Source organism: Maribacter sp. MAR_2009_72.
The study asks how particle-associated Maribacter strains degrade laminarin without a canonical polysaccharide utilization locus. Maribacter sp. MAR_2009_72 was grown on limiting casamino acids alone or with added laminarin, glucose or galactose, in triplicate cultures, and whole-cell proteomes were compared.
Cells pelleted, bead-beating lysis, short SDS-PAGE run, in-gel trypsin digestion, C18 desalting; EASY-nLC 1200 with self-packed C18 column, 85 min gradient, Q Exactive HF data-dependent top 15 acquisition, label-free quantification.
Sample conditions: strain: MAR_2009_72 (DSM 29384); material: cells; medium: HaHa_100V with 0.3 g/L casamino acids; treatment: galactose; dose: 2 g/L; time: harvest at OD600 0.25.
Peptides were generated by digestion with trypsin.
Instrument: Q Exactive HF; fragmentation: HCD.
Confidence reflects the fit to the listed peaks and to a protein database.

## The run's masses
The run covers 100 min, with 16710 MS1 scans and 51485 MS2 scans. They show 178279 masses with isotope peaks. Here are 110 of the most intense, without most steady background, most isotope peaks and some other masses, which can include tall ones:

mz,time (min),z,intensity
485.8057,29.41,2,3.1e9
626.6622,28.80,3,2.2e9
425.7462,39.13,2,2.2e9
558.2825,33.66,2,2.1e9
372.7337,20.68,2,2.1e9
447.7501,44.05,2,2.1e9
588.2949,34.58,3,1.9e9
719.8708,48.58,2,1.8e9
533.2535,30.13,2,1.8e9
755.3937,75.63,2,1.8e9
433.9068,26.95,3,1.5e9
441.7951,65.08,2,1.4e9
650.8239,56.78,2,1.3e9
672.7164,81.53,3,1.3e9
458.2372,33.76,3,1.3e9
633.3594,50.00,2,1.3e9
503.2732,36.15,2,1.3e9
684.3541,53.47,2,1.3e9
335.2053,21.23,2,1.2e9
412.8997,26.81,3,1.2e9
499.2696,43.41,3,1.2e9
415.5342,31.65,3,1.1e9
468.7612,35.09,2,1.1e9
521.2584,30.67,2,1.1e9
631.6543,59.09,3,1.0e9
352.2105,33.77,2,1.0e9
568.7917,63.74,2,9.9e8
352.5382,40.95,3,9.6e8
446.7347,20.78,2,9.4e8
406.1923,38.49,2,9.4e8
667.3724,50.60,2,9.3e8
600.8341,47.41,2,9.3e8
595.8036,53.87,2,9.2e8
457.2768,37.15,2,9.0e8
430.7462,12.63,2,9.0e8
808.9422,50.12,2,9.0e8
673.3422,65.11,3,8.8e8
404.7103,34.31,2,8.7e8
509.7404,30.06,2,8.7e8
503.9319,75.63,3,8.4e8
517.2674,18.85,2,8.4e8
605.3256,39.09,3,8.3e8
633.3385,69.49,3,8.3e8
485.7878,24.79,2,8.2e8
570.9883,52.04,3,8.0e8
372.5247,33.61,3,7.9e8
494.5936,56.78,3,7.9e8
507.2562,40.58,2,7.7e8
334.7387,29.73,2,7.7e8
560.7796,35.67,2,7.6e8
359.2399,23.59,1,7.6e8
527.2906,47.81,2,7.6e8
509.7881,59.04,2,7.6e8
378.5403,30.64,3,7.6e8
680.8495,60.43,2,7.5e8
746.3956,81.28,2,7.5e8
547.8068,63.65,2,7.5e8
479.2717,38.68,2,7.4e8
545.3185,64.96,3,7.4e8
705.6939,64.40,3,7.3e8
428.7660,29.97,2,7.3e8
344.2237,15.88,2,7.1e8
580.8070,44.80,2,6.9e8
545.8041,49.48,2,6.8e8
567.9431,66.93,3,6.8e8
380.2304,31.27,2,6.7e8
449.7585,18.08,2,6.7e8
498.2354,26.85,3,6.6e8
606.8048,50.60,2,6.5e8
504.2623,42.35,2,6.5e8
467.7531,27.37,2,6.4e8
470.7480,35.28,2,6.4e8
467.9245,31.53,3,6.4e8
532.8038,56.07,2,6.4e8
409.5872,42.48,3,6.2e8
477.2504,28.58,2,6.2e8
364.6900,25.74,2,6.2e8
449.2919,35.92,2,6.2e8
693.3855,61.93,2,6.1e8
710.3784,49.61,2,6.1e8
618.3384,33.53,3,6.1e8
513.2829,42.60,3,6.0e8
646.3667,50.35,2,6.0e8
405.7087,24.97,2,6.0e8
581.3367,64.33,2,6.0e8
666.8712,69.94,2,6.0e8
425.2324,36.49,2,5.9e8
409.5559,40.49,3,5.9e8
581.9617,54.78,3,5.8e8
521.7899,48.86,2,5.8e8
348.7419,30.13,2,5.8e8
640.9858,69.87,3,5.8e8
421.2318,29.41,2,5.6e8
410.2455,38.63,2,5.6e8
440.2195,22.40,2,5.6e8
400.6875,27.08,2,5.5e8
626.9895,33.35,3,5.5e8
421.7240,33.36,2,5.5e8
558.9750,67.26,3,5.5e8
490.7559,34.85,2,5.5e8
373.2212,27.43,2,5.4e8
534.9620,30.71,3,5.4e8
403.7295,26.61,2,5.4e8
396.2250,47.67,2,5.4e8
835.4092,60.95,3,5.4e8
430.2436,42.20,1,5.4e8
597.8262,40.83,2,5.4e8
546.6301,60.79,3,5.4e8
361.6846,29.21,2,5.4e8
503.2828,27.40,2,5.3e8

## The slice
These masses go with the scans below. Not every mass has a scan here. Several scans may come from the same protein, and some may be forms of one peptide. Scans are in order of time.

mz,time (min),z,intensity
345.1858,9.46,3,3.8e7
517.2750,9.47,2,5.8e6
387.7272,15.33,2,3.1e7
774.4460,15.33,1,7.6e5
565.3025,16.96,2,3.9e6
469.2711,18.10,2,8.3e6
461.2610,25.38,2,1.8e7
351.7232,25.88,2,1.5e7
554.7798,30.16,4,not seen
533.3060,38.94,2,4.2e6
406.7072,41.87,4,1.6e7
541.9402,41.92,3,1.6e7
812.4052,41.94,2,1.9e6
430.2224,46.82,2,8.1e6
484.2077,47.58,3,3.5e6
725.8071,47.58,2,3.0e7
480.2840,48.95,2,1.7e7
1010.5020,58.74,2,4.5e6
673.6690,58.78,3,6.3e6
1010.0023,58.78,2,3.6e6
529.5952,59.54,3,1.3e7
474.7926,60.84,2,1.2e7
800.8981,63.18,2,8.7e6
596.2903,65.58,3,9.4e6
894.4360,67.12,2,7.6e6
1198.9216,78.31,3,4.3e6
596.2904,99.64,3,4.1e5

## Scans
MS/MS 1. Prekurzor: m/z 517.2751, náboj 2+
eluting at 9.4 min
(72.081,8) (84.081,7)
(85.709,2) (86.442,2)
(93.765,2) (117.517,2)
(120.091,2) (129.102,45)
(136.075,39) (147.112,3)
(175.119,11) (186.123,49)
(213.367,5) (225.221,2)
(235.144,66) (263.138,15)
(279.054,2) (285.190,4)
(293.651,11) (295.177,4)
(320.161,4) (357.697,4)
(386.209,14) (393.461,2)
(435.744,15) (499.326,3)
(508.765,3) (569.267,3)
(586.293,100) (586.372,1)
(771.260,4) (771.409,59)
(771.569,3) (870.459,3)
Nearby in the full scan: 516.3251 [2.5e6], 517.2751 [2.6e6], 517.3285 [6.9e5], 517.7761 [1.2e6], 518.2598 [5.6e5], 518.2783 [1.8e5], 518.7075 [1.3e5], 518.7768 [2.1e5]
Sequence: YVGKPQGER
Confidence: 98%
Source protein: Beta-barrel assembly machine subunit BamD (SAMN05192540_3344, A0A1H4T3K2, Maribacter dokdonensis)
Assignments: y1 = 175.119; y5 = 586.293; y5++ = 293.651; y6++ = 357.697; y7 = 771.409; y7++ = 386.209; y8++ = 435.744; b2 = 263.138; b3 = 320.161; y5-NH3 = 569.267; a2 = 235.144; precursor-NH3++ = 508.765; int GK = 186.123; int VGK = 285.190; imm. V = 72.081; imm. K-NH3 = 84.081; imm. Y = 136.075

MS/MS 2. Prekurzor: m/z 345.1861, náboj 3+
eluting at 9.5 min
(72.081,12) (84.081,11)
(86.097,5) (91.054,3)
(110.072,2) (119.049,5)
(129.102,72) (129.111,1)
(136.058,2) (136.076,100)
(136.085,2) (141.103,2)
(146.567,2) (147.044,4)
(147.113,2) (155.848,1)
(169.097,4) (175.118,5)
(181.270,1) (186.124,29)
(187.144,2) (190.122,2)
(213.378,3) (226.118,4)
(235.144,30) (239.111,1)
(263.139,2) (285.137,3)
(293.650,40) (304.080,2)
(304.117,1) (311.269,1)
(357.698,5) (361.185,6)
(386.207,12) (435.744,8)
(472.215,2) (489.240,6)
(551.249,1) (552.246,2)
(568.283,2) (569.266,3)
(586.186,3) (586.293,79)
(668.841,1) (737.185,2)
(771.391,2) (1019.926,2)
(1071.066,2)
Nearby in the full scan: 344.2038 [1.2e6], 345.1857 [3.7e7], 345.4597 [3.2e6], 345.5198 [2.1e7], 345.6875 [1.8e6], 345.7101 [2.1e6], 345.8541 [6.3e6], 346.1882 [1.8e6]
The same neutral mass as scan 1, at another charge and at about the same time. Shared peaks include scan 1's b2, y1, y5, y5++, y6++, y7++ and y8++.
Sequence: YVGKPQGER
Confidence: 99%
Source protein: Beta-barrel assembly machine subunit BamD (SAMN05192540_3344, A0A1H4T3K2, Maribacter dokdonensis)
Assignments: y1 = 175.118; y3 = 361.185; y4 = 489.240; y5 = 586.293; y5++ = 293.650; y6++ = 357.698; y7++ = 386.207; y8++ = 435.744; b2 = 263.139; y4-NH3 = 472.215; y5-H2O = 568.283; y5-NH3 = 569.266; y5-NH3++ = 285.137; a2 = 235.144; int GK = 186.124; int PQ = 226.118; imm. V = 72.081; imm. K-NH3 = 84.081; imm. Y = 136.076

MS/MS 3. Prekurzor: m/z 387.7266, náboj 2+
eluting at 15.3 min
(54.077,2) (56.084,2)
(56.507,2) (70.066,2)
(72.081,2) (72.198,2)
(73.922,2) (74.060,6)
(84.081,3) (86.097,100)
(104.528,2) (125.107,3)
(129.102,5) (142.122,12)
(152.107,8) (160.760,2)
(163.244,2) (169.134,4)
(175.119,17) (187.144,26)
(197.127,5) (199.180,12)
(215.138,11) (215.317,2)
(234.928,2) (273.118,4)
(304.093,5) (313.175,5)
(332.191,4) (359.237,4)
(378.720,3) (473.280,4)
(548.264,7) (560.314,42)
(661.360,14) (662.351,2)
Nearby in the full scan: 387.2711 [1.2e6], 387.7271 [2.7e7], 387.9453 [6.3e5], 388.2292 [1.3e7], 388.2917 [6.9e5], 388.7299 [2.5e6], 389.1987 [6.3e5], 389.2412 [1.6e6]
Sequence: LTSNAIR
Confidence: 99%
Source protein: Glyceraldehyde-3-phosphate dehydrogenase (SAMN05192540_3374, A0A1H4T6P7, Maribacter dokdonensis)
Assignments: y1 = 175.119; y3 = 359.237; y4 = 473.280; y5 = 560.314; y6 = 661.360; b2 = 215.138; b2-H2O = 197.127; a2 = 187.144; precursor-H2O++ = 378.720; int SNA = 273.118; imm. T = 74.060; imm. L/I = 86.097

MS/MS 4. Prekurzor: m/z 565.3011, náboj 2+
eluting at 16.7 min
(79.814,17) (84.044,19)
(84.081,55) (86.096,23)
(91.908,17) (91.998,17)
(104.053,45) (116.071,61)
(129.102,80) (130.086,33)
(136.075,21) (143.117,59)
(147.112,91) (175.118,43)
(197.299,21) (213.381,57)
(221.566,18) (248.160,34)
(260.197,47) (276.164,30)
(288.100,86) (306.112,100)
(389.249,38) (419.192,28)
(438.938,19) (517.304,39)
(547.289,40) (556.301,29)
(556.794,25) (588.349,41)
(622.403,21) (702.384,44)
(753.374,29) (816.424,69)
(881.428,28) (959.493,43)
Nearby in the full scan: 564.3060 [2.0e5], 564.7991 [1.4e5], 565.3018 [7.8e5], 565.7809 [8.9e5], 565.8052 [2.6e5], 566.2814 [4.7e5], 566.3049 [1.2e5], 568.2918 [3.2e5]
Sequence: no reliable match

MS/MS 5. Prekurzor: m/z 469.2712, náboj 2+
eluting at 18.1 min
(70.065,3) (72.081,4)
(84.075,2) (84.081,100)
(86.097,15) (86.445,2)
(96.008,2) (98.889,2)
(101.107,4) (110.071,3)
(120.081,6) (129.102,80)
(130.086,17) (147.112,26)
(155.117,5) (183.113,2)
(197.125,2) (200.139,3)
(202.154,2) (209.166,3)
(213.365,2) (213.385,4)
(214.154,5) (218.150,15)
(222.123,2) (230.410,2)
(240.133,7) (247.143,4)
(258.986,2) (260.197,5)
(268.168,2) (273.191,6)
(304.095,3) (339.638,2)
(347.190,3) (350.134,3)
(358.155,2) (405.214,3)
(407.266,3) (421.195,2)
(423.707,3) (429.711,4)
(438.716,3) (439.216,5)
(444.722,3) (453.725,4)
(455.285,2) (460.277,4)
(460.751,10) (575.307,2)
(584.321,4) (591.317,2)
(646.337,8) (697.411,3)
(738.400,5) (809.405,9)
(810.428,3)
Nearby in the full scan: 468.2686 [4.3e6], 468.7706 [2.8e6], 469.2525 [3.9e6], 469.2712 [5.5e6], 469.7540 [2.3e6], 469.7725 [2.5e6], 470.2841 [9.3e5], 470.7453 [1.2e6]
Sequence: KATTEFIK
Confidence: 45%
Source protein: Glyceraldehyde-3-phosphate dehydrogenase (SAMN05192540_3374, A0A1H4T6P7, Maribacter dokdonensis), if the peptide is right
Assignments: y1 = 147.112; y2 = 260.197; y3 = 407.266; y6 = 738.400; b2 = 200.139; y1-H2O = 129.102; y1-NH3 = 130.086; b2-NH3 = 183.113; a1 = 101.107; a3 = 273.191; imm. K-NH3 = 84.081; imm. L/I = 86.097; imm. F = 120.081
Probably mixed in: KYADLEAK (2+), giving y2 = 218.150; y4 = 460.277; y5 = 575.307; b5 = 591.317; y6 = 646.337; y7 = 809.405

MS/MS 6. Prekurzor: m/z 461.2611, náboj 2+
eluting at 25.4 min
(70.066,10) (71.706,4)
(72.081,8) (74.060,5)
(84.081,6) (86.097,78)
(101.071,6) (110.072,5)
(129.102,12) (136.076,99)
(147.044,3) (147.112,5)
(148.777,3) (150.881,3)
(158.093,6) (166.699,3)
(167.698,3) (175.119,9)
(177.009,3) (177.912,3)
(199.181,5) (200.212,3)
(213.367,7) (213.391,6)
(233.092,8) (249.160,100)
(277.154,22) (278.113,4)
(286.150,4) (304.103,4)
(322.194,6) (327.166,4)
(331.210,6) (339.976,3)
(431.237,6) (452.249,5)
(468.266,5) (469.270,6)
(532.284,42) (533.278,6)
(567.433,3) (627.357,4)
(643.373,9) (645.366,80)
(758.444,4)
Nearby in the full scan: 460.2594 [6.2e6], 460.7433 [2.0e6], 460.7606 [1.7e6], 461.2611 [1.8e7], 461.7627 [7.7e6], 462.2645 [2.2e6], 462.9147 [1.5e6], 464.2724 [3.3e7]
Sequence: YIITQQR
Confidence: 85%
Assignments: y1 = 175.119; y3 = 431.237; y4 = 532.284; y5 = 645.366; y6 = 758.444; b2 = 277.154; y1-NH3 = 158.093; y2-NH3 = 286.150; y5-H2O = 627.357; a2 = 249.160; precursor-H2O++ = 452.249; imm. T = 74.060; imm. L/I = 86.097; imm. Q = 101.071; imm. Y = 136.076

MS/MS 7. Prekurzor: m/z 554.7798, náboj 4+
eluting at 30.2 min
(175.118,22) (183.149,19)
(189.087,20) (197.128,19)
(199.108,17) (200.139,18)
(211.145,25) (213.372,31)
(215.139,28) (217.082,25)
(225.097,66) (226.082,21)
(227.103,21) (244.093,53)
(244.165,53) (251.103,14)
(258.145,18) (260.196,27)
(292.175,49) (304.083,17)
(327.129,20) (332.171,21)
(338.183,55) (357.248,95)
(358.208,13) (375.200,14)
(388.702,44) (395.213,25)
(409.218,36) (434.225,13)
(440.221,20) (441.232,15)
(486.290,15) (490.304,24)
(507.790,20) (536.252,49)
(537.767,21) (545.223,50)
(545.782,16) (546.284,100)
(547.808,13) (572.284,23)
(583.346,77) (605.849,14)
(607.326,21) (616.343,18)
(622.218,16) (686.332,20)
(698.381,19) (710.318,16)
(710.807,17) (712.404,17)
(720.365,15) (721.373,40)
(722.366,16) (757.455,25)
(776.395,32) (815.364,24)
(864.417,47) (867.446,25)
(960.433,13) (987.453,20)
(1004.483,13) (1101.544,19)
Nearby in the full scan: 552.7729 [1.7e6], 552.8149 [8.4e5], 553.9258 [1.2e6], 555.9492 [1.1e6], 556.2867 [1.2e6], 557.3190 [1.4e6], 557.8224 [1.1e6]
Sequence: SHLAYNETAKPSYGNPEPLK
Confidence: 99%
Assignments: y2 = 260.196; y3 = 357.248; y4 = 486.290; y5 = 583.346; y5++ = 292.175; y10 = 1101.544; b2 = 225.097; b3 = 338.183; b4 = 409.218; b5 = 572.284; b6 = 686.332; b7 = 815.364; b9 = 987.453

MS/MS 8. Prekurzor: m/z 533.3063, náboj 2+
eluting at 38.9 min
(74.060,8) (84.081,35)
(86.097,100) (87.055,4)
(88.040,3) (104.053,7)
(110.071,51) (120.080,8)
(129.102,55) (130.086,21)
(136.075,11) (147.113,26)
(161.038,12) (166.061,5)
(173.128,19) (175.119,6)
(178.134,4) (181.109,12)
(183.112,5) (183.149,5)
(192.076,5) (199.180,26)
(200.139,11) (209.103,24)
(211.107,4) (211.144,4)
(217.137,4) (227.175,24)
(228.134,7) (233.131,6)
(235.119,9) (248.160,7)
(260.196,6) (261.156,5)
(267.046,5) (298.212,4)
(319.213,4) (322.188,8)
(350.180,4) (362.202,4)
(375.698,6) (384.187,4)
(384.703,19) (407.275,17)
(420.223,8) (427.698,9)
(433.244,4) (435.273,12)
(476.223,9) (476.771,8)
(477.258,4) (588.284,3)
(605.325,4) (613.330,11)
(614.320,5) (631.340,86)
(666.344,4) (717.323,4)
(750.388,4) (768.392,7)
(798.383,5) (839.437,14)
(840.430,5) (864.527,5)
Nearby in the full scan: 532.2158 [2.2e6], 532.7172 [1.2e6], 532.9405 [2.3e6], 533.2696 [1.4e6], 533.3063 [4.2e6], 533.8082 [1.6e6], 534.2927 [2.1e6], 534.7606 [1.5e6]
Sequence: no confident match

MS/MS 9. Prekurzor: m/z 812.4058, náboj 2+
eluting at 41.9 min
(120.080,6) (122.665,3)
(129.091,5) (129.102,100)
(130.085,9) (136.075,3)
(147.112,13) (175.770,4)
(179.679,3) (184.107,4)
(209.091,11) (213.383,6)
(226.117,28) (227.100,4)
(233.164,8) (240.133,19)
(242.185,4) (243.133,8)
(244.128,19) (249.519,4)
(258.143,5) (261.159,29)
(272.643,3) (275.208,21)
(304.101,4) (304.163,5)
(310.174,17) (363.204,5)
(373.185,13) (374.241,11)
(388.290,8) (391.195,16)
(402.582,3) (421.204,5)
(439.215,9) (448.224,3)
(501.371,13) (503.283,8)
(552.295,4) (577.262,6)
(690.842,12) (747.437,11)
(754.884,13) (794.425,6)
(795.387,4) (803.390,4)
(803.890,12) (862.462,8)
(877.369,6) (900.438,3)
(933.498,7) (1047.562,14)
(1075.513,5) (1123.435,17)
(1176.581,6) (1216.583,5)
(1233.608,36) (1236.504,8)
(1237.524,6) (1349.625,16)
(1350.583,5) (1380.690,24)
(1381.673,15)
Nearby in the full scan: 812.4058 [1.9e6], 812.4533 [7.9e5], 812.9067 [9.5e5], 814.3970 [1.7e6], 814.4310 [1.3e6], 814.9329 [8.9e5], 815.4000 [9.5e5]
Sequence: DKFGENADMDLLKK
Confidence: 99%
Assignments: y1 = 147.112; y2 = 275.208; y3 = 388.290; y4 = 501.371; y6 = 747.437; y7 = 862.462; y8 = 933.498; y9 = 1047.562; y10 = 1176.581; y11 = 1233.608; y12 = 1380.690; y12++ = 690.842; y13++ = 754.884; b2 = 244.128; b3 = 391.195; b4 = 448.224; b5 = 577.262; b8 = 877.369; b10 = 1123.435; b11 = 1236.504; b12 = 1349.625; y1-H2O = 129.102; y1-NH3 = 130.085; y11-NH3 = 1216.583; b2-H2O = 226.117; b2-NH3 = 227.100; b3-H2O = 373.185; a3 = 363.204; precursor-H2O++ = 803.390; precursor-NH3++ = 803.890; int LK = 242.185; imm. F = 120.080

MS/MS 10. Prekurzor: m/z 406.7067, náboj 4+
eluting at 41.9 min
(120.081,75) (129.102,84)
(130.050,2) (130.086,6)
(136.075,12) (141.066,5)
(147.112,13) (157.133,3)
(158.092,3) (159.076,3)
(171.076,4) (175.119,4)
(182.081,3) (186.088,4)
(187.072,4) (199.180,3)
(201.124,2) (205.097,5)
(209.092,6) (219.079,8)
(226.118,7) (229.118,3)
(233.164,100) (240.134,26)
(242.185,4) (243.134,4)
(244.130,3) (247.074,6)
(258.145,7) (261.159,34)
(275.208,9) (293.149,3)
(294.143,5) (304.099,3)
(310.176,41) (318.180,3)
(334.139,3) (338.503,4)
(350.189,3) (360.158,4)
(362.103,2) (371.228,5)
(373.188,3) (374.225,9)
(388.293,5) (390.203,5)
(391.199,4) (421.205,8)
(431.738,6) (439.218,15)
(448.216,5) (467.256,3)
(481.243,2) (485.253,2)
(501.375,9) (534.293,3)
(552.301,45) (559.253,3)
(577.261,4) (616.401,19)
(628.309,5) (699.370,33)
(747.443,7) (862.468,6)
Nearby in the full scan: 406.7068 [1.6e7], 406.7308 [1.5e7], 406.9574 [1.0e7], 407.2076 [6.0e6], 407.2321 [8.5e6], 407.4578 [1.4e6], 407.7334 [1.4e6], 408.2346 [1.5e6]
The same neutral mass as scan 9, at another charge and at about the same time. Recurring here: that scan's b4, b5, y1, y2, y3, y4, y6 and y7.
Sequence: DKFGENADMDLLKK
Confidence: 99%
Assignments: y1 = 147.112; y2 = 275.208; y3 = 388.293; y4 = 501.375; y5 = 616.401; y6 = 747.443; y6++ = 374.225; y7 = 862.468; y7++ = 431.738; y8++ = 467.256; b2 = 244.130; b3 = 391.199; b4 = 448.216; b5 = 577.261; y1-H2O = 129.102; y1-NH3 = 130.086; b2-H2O = 226.118; b3-H2O = 373.188; b5-H2O = 559.253; int FGE = 334.139; int MDL = 360.158; int DMD = 362.103; imm. F = 120.081

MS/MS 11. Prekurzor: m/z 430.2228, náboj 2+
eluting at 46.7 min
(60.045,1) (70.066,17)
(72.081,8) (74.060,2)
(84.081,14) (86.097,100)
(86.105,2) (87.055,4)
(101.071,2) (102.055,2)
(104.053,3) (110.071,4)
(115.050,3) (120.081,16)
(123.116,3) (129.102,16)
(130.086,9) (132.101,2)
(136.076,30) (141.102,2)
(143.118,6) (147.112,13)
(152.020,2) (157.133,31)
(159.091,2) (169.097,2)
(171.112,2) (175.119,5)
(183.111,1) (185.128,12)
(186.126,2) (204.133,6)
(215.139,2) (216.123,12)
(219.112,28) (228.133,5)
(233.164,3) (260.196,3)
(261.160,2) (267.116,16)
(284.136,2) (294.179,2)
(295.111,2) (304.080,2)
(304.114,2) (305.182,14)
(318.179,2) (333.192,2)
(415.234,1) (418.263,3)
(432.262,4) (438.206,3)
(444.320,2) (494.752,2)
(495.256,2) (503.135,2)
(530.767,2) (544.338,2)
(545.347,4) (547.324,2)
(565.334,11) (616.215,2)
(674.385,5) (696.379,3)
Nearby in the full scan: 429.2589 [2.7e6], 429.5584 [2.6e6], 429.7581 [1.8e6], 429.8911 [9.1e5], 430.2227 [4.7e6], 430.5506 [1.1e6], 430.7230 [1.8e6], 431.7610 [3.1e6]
Sequence: YMFLTGK
Confidence: 99%
Source protein: Arylsulfatase (SAMN05192540_3593, A0A1H4TVL6, Maribacter dokdonensis)
Assignments: y1 = 147.112; y2 = 204.133; y3 = 305.182; y4 = 418.263; y5 = 565.334; y6 = 696.379; b2 = 295.111; y1-H2O = 129.102; y1-NH3 = 130.086; y5-H2O = 547.324; a2 = 267.116; int LT = 215.139; int FL-CO = 233.164; int FL = 261.160; imm. T = 74.060; imm. K-NH3 = 84.081; imm. L/I = 86.097; imm. M = 104.053; imm. F = 120.081; imm. Y = 136.076

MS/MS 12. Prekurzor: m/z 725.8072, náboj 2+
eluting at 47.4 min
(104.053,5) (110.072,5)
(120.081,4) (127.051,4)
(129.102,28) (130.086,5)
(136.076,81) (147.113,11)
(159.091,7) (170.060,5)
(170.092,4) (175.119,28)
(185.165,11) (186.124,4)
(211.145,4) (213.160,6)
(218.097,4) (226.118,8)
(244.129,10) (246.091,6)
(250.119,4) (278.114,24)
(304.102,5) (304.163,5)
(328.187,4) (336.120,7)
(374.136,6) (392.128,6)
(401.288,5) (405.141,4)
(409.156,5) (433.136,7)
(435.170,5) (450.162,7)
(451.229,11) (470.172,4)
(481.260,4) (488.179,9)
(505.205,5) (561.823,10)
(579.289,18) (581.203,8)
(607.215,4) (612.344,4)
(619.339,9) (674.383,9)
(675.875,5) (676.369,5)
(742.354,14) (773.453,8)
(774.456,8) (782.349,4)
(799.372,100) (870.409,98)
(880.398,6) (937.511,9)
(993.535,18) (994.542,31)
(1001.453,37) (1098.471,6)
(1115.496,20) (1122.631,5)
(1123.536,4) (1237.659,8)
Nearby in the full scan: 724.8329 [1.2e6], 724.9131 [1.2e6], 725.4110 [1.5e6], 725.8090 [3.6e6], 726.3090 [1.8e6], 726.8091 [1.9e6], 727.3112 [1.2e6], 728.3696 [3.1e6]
Sequence: GDYNMAGYQFER
Confidence: 99%
Source protein: Beta-barrel assembly machine subunit BamD (SAMN05192540_3344, A0A1H4T3K2, Maribacter dokdonensis)
Assignments: y1 = 175.119; y2 = 304.163; y3 = 451.229; y4 = 579.289; y5 = 742.354; y6 = 799.372; y7 = 870.409; y8 = 1001.453; y9 = 1115.496; b3 = 336.120; b4 = 450.162; b5 = 581.203; y6-NH3 = 782.349; y9-NH3 = 1098.471; b4-NH3 = 433.136; int NM-CO = 218.097; int NM = 246.091; int YN-CO = 250.119; int YN = 278.114; int YNM = 409.156; imm. M = 104.053; imm. F = 120.081; imm. Y = 136.076

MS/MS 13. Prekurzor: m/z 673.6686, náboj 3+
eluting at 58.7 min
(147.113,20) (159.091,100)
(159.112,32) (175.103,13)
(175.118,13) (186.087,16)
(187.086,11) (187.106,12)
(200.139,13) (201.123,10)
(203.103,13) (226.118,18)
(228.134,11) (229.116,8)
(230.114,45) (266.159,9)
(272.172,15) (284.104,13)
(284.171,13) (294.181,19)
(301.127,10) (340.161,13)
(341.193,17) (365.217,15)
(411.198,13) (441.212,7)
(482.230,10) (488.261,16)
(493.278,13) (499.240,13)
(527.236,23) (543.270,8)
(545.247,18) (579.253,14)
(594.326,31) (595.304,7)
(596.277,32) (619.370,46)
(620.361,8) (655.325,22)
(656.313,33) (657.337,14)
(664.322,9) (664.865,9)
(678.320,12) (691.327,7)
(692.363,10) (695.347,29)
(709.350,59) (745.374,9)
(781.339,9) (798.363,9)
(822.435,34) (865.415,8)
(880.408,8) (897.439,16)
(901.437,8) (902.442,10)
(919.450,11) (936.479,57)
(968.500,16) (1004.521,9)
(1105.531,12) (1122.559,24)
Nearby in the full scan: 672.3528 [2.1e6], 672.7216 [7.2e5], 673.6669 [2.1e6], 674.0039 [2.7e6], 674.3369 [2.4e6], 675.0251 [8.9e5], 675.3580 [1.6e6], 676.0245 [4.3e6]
Sequence: TTPQNAANVWNIDTGAAFK
Confidence: 99%
Assignments: y1 = 147.113; y2 = 294.181; y3 = 365.217; y5 = 493.278; y6 = 594.326; y7 = 709.350; y8 = 822.435; y9 = 936.479; y10 = 1122.559; b2 = 203.103; b8 = 798.363; b9 = 897.439; y9-NH3 = 919.450; y10-NH3 = 1105.531; y13-NH3++ = 695.347; b8-NH3 = 781.339; b9-NH3 = 880.408; int NA = 186.087; int NI-CO = 200.139; int ID-CO = 201.123; int PQ = 226.118; int NI = 228.134; int ID = 229.116; int TGA = 230.114; int WN = 301.127; int PQN = 340.161; int PQNA = 411.198; int TPQN = 441.212; int PQNAAN = 596.277; imm. W = 159.091

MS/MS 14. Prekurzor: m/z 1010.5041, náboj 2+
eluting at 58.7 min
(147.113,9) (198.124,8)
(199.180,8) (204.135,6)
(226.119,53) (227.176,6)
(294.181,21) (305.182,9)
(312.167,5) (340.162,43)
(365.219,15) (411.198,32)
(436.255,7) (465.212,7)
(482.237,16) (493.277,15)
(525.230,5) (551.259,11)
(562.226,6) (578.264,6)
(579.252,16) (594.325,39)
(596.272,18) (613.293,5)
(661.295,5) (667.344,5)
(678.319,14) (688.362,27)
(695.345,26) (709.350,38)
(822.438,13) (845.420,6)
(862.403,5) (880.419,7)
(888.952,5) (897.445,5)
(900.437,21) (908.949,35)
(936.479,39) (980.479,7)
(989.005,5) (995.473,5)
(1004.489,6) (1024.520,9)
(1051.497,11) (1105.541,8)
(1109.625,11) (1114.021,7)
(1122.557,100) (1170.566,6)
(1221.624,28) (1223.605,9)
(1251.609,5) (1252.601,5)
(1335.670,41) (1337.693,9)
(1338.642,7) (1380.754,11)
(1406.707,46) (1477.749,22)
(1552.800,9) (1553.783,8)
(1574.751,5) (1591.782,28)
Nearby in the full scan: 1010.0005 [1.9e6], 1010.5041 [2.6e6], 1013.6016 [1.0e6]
Sequence: TTPQNAANVWNIDTGAAFK with an M+1 precursor
Confidence: 99%
Assignments: y1 = 147.113; y2 = 294.181; y3 = 365.219; y4 = 436.255; y5 = 493.277; y6 = 594.325; y7 = 709.350; y8 = 822.438; y9 = 936.479; y10 = 1122.557; y11 = 1221.624; y12 = 1335.670; y13 = 1406.707; y14 = 1477.749; y15 = 1591.782; y17++ = 908.949; b6 = 613.293; b9 = 897.445; y10-NH3 = 1105.541; y13-NH3++ = 695.345; y15-NH3 = 1574.751; y17-NH3++ = 900.437; b5-NH3 = 525.230; b6-NH3 = 596.272; b9-NH3 = 880.419; int PQ-CO = 198.124; int PQ = 226.119; int PQN = 340.162; int PQNA = 411.198; int PQNAA = 482.237

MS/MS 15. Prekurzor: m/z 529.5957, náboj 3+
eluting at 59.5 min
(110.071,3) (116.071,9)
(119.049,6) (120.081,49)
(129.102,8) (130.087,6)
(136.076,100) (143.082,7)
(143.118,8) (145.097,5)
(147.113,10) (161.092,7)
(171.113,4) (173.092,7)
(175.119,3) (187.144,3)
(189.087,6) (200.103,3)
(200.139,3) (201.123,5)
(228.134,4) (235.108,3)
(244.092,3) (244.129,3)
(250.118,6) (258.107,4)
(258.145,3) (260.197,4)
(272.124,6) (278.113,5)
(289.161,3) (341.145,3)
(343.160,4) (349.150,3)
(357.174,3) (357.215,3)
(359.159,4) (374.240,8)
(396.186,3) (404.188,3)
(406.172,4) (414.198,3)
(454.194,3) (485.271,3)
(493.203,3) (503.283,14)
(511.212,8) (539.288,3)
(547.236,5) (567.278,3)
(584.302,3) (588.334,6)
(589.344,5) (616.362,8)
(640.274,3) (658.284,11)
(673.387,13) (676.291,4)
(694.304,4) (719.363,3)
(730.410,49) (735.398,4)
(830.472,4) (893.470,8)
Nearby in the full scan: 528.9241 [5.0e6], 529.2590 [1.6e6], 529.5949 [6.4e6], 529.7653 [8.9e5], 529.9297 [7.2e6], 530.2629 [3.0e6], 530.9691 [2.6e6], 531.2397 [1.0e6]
Sequence: STTAADFYGGLENLK
Confidence: 99%
Assignments: y1 = 147.113; y2 = 260.197; y3 = 374.240; y4 = 503.283; y5 = 616.362; y6 = 673.387; y7 = 730.410; y8 = 893.470; b2 = 189.087; b6 = 547.236; b7 = 694.304; y1-H2O = 129.102; y1-NH3 = 130.087; y3-NH3 = 357.215; y4-H2O = 485.271; b3-H2O = 272.124; b4-H2O = 343.160; b5-H2O = 414.198; b7-H2O = 676.291; a2 = 161.092; int AA = 143.082; int GL-CO = 143.118; int TA-CO = 145.097; int GL = 171.113; int TA = 173.092; int NL-CO = 200.139; int NL = 228.134; int EN = 244.092; int TAA = 244.129; int AAD = 258.107; int YGG = 278.113; int LEN = 357.174; int TAAD = 359.159; imm. F = 120.081; imm. Y = 136.076

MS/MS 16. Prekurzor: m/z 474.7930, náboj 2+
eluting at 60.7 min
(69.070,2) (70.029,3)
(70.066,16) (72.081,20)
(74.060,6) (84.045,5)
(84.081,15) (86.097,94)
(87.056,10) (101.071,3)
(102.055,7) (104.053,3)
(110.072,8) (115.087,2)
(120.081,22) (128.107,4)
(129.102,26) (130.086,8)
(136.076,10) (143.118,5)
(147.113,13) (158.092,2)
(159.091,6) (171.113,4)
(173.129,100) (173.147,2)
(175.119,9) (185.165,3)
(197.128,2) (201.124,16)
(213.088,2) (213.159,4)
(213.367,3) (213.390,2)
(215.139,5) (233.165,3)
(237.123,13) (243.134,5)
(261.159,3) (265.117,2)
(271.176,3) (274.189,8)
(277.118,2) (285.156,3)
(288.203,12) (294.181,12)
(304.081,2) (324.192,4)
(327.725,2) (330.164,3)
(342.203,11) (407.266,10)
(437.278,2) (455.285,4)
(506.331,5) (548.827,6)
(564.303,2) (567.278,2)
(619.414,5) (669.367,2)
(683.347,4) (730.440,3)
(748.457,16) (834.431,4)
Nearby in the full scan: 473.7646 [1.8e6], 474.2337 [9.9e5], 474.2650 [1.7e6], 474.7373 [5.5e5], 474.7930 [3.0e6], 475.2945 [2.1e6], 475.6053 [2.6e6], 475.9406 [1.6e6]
Sequence: SIEIVLFK
Confidence: 99%
Source protein: Glyceraldehyde-3-phosphate dehydrogenase (SAMN05192540_3374, A0A1H4T6P7, Maribacter dokdonensis)
Assignments: y1 = 147.113; y2 = 294.181; y3 = 407.266; y4 = 506.331; y5 = 619.414; y6 = 748.457; b2 = 201.124; b3 = 330.164; y1-H2O = 129.102; y1-NH3 = 130.086; y6-H2O = 730.440; a2 = 173.129; int IV-CO = 185.165; int IV = 213.159; int IE-CO = 215.139; int LF-CO = 233.165; int IE = 243.134; int LF = 261.159; int EIV-H2O = 324.192; int EIV = 342.203; int IEIV = 455.285; imm. V = 72.081; imm. E-H2O = 84.045; imm. K-NH3 = 84.081; imm. L/I = 86.097; imm. E = 102.055; imm. F = 120.081

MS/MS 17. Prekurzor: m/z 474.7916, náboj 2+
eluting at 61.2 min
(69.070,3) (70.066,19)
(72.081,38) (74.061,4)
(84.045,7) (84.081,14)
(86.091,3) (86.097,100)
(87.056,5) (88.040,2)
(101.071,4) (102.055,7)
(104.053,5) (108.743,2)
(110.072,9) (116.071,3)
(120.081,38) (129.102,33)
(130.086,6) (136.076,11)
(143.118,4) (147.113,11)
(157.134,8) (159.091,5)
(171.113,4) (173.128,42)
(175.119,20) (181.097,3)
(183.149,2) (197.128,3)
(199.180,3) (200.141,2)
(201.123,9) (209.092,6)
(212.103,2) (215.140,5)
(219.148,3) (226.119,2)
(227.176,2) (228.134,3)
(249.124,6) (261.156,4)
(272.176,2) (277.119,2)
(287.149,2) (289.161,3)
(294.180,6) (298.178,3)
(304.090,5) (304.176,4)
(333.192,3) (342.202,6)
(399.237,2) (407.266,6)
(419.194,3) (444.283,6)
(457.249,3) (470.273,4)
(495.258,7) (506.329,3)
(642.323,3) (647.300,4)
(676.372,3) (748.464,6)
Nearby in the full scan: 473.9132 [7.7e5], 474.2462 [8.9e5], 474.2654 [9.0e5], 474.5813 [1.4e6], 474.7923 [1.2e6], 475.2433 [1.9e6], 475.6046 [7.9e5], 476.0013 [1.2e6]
The same precursor as scan 16. Shared peaks include that scan's b2, y1, y2, y3, y4 and y6.
Sequence: SIEIVLFK
Confidence: 95%
Source protein: Glyceraldehyde-3-phosphate dehydrogenase (SAMN05192540_3374, A0A1H4T6P7, Maribacter dokdonensis)
Assignments: y1 = 147.113; y2 = 294.180; y3 = 407.266; y4 = 506.329; y6 = 748.464; b2 = 201.123; y1-H2O = 129.102; y1-NH3 = 130.086; a2 = 173.128; int EIV = 342.202; imm. V = 72.081; imm. E-H2O = 84.045; imm. K-NH3 = 84.081; imm. L/I = 86.097; imm. E = 102.055; imm. F = 120.081

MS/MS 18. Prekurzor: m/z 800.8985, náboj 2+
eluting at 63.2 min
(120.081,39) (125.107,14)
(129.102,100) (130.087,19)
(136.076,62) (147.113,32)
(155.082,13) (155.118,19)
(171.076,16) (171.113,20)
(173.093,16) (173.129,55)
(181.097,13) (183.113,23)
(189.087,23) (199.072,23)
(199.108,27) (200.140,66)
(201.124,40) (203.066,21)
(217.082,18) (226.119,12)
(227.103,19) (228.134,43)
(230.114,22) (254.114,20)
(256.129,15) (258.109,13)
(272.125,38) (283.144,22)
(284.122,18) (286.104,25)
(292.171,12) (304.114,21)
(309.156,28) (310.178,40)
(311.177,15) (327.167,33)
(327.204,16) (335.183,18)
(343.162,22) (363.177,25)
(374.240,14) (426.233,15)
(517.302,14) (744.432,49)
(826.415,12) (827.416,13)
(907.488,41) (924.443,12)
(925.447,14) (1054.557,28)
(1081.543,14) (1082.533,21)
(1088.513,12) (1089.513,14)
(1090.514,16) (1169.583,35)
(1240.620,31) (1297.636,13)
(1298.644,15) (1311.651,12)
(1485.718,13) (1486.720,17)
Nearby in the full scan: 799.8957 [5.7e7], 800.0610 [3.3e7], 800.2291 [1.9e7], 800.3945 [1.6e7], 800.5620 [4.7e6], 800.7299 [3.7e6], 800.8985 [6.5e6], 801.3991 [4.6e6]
Against scan 15, the neutral mass is about 14.02 Da heavier. Shared peaks include scan 15's b2, y1 and y3. Moved by the same mass: that scan's y4 to 517.302, y7 to 744.432, y8 to 907.488.
Sequence: STTAADFYGGLE(me)NLK
Confidence: 90%
Assignments: y1 = 147.113; y3 = 374.240; y4 = 517.302; y7 = 744.432; y8 = 907.488; y9 = 1054.557; y10 = 1169.583; y11 = 1240.620; y12 = 1311.651; b2 = 189.087; y1-H2O = 129.102; y1-NH3 = 130.087; b2-H2O = 171.076; b3-H2O = 272.125; b4-H2O = 343.162; int GGL = 228.134; int AAD = 258.109; imm. F = 120.081; imm. Y = 136.076

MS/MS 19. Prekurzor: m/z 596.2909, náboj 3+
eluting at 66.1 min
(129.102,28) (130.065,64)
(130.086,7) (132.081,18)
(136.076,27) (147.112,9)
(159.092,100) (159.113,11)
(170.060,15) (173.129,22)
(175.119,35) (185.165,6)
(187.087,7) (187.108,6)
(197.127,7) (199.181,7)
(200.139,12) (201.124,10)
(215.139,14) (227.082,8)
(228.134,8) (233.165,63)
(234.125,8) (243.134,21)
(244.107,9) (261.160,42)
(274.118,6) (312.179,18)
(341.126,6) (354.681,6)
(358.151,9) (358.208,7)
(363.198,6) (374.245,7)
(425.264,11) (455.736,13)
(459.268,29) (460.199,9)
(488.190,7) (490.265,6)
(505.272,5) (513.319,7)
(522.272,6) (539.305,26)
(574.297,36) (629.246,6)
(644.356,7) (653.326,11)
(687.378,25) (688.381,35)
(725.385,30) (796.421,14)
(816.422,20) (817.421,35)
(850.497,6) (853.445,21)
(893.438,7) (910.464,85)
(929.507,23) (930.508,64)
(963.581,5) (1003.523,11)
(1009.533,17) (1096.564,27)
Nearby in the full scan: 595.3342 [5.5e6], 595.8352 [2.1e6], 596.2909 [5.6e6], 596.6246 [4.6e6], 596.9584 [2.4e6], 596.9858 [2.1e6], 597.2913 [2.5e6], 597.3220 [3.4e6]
Sequence: WGNFWSVGGAWNIHR
Confidence: 99%
Assignments: y1 = 175.119; y2 = 312.179; y3 = 425.264; y4 = 539.305; y5 = 725.385; y5++ = 363.198; y6 = 796.421; y7 = 853.445; y8 = 910.464; y8++ = 455.736; y9 = 1009.533; y9++ = 505.272; y10 = 1096.564; b2 = 244.107; b3 = 358.151; y5-NH3++ = 354.681; y8-NH3 = 893.438; b3-NH3 = 341.126; b4-NH3 = 488.190; imm. W = 159.092

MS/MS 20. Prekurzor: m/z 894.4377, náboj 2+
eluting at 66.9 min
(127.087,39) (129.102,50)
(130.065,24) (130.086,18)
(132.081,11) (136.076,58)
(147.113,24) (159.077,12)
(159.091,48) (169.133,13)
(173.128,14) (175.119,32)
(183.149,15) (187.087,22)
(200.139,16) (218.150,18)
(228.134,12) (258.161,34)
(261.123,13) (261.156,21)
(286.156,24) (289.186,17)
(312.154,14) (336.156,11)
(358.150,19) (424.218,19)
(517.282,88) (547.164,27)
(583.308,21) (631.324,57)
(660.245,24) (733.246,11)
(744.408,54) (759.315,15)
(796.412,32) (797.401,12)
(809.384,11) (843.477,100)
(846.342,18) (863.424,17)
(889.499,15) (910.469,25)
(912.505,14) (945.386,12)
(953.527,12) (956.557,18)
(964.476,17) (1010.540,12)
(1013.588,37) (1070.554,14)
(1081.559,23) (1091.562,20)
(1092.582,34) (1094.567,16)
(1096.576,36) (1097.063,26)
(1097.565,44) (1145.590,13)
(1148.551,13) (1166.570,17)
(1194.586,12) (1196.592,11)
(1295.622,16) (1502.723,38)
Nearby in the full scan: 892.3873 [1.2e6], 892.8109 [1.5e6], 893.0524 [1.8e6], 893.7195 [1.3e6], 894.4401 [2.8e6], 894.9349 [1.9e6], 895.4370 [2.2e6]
Sequence: WGNFWSVGGAWNIHR with an M+1 precursor
Confidence: 45%
Assignments: y1 = 175.119; y6 = 796.412; y8 = 910.469; y10 = 1096.576; b3 = 358.150; imm. W = 159.091

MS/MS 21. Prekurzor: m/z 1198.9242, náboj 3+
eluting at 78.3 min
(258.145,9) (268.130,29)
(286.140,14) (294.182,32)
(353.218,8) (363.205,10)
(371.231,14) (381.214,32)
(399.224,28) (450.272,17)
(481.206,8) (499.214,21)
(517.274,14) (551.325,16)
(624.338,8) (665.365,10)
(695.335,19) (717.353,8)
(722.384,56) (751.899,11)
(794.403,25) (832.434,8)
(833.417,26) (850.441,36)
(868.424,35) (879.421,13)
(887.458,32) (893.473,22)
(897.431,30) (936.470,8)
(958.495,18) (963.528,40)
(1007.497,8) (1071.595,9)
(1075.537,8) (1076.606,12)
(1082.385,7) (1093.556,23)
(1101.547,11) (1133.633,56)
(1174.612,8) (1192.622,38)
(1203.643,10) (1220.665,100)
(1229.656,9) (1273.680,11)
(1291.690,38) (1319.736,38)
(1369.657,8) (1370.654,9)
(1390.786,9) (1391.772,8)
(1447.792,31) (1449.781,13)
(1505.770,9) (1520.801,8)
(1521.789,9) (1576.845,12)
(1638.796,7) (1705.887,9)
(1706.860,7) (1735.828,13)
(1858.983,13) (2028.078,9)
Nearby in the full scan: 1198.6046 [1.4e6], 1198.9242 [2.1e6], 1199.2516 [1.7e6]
Sequence: unknown

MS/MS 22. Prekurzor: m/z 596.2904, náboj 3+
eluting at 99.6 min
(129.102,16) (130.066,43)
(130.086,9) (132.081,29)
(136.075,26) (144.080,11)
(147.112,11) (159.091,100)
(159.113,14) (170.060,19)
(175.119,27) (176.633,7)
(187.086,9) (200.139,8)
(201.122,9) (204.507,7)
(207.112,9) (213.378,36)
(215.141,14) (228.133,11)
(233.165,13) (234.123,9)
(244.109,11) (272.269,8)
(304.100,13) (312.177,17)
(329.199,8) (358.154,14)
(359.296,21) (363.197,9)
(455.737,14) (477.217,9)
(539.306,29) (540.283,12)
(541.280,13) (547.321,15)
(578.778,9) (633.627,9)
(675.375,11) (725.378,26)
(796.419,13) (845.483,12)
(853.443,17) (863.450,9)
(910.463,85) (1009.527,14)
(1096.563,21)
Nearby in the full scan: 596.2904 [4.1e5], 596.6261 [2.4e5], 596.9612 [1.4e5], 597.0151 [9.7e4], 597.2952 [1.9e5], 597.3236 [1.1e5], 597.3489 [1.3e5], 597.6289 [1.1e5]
Same precursor as scan 19, but 33 min later. Recurring here: scan 19's y5, y5++, y6, y7, y8, y8++, y9 and y10.
Sequence: WGNFWSVGGAWNIHR
Confidence: 99%
Assignments: y1 = 175.119; y2 = 312.177; y4 = 539.306; y5 = 725.378; y5++ = 363.197; y6 = 796.419; y7 = 853.443; y8 = 910.463; y8++ = 455.737; y9 = 1009.527; y10 = 1096.563; b2 = 244.109; b3 = 358.154; int NI-CO = 200.139; int NI = 228.133; imm. W = 159.091

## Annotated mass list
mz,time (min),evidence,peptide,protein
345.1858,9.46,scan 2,YVGKPQGER,Beta-barrel assembly machine subunit BamD (A0A1H4T3K2)
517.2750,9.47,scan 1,YVGKPQGER,Beta-barrel assembly machine subunit BamD (A0A1H4T3K2)
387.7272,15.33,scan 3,LTSNAIR,Glyceraldehyde-3-phosphate dehydrogenase (A0A1H4T6P7)
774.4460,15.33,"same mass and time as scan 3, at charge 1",LTSNAIR,Glyceraldehyde-3-phosphate dehydrogenase (A0A1H4T6P7)
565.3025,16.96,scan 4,unassigned,-
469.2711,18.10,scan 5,KATTEFIK (only a guess),"Glyceraldehyde-3-phosphate dehydrogenase (A0A1H4T6P7), if the peptide is right"
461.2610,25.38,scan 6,YIITQQR,-
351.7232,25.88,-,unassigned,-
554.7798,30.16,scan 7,SHLAYNETAKPSYGNPEPLK,-
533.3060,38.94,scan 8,unassigned,-
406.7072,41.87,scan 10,DKFGENADMDLLKK,-
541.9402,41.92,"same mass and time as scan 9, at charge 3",DKFGENADMDLLKK,-
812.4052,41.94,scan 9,DKFGENADMDLLKK,-
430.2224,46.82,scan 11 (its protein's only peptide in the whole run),YMFLTGK,Arylsulfatase (A0A1H4TVL6) (rests on one peptide)
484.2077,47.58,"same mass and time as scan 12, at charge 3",GDYNMAGYQFER,Beta-barrel assembly machine subunit BamD (A0A1H4T3K2)
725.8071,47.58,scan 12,GDYNMAGYQFER,Beta-barrel assembly machine subunit BamD (A0A1H4T3K2)
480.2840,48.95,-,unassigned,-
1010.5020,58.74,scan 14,TTPQNAANVWNIDTGAAFK with an M+1 precursor,-
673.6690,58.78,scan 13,TTPQNAANVWNIDTGAAFK,-
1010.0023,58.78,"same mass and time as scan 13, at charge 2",TTPQNAANVWNIDTGAAFK,-
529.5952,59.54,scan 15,STTAADFYGGLENLK,-
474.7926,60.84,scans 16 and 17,SIEIVLFK,Glyceraldehyde-3-phosphate dehydrogenase (A0A1H4T6P7)
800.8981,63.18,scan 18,STTAADFYGGLE(me)NLK,-
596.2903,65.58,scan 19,WGNFWSVGGAWNIHR,-
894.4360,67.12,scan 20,WGNFWSVGGAWNIHR with an M+1 precursor (only a guess),-
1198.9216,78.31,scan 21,unassigned,-
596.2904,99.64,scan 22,WGNFWSVGGAWNIHR,-

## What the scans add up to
- Scans 1, 2 and 12: 2 peptides of Beta-barrel assembly machine subunit BamD (SAMN05192540_3344, A0A1H4T3K2, Maribacter dokdonensis). These scans cover residues 59-67 and 80-91 of its 276 residues.
- Scans 3, 16 and 17: 2 peptides of Glyceraldehyde-3-phosphate dehydrogenase (SAMN05192540_3374, A0A1H4T6P7, Maribacter dokdonensis). These scans cover residues 36-43 and 367-373 of its 482 residues. Scan 5 may belong here too.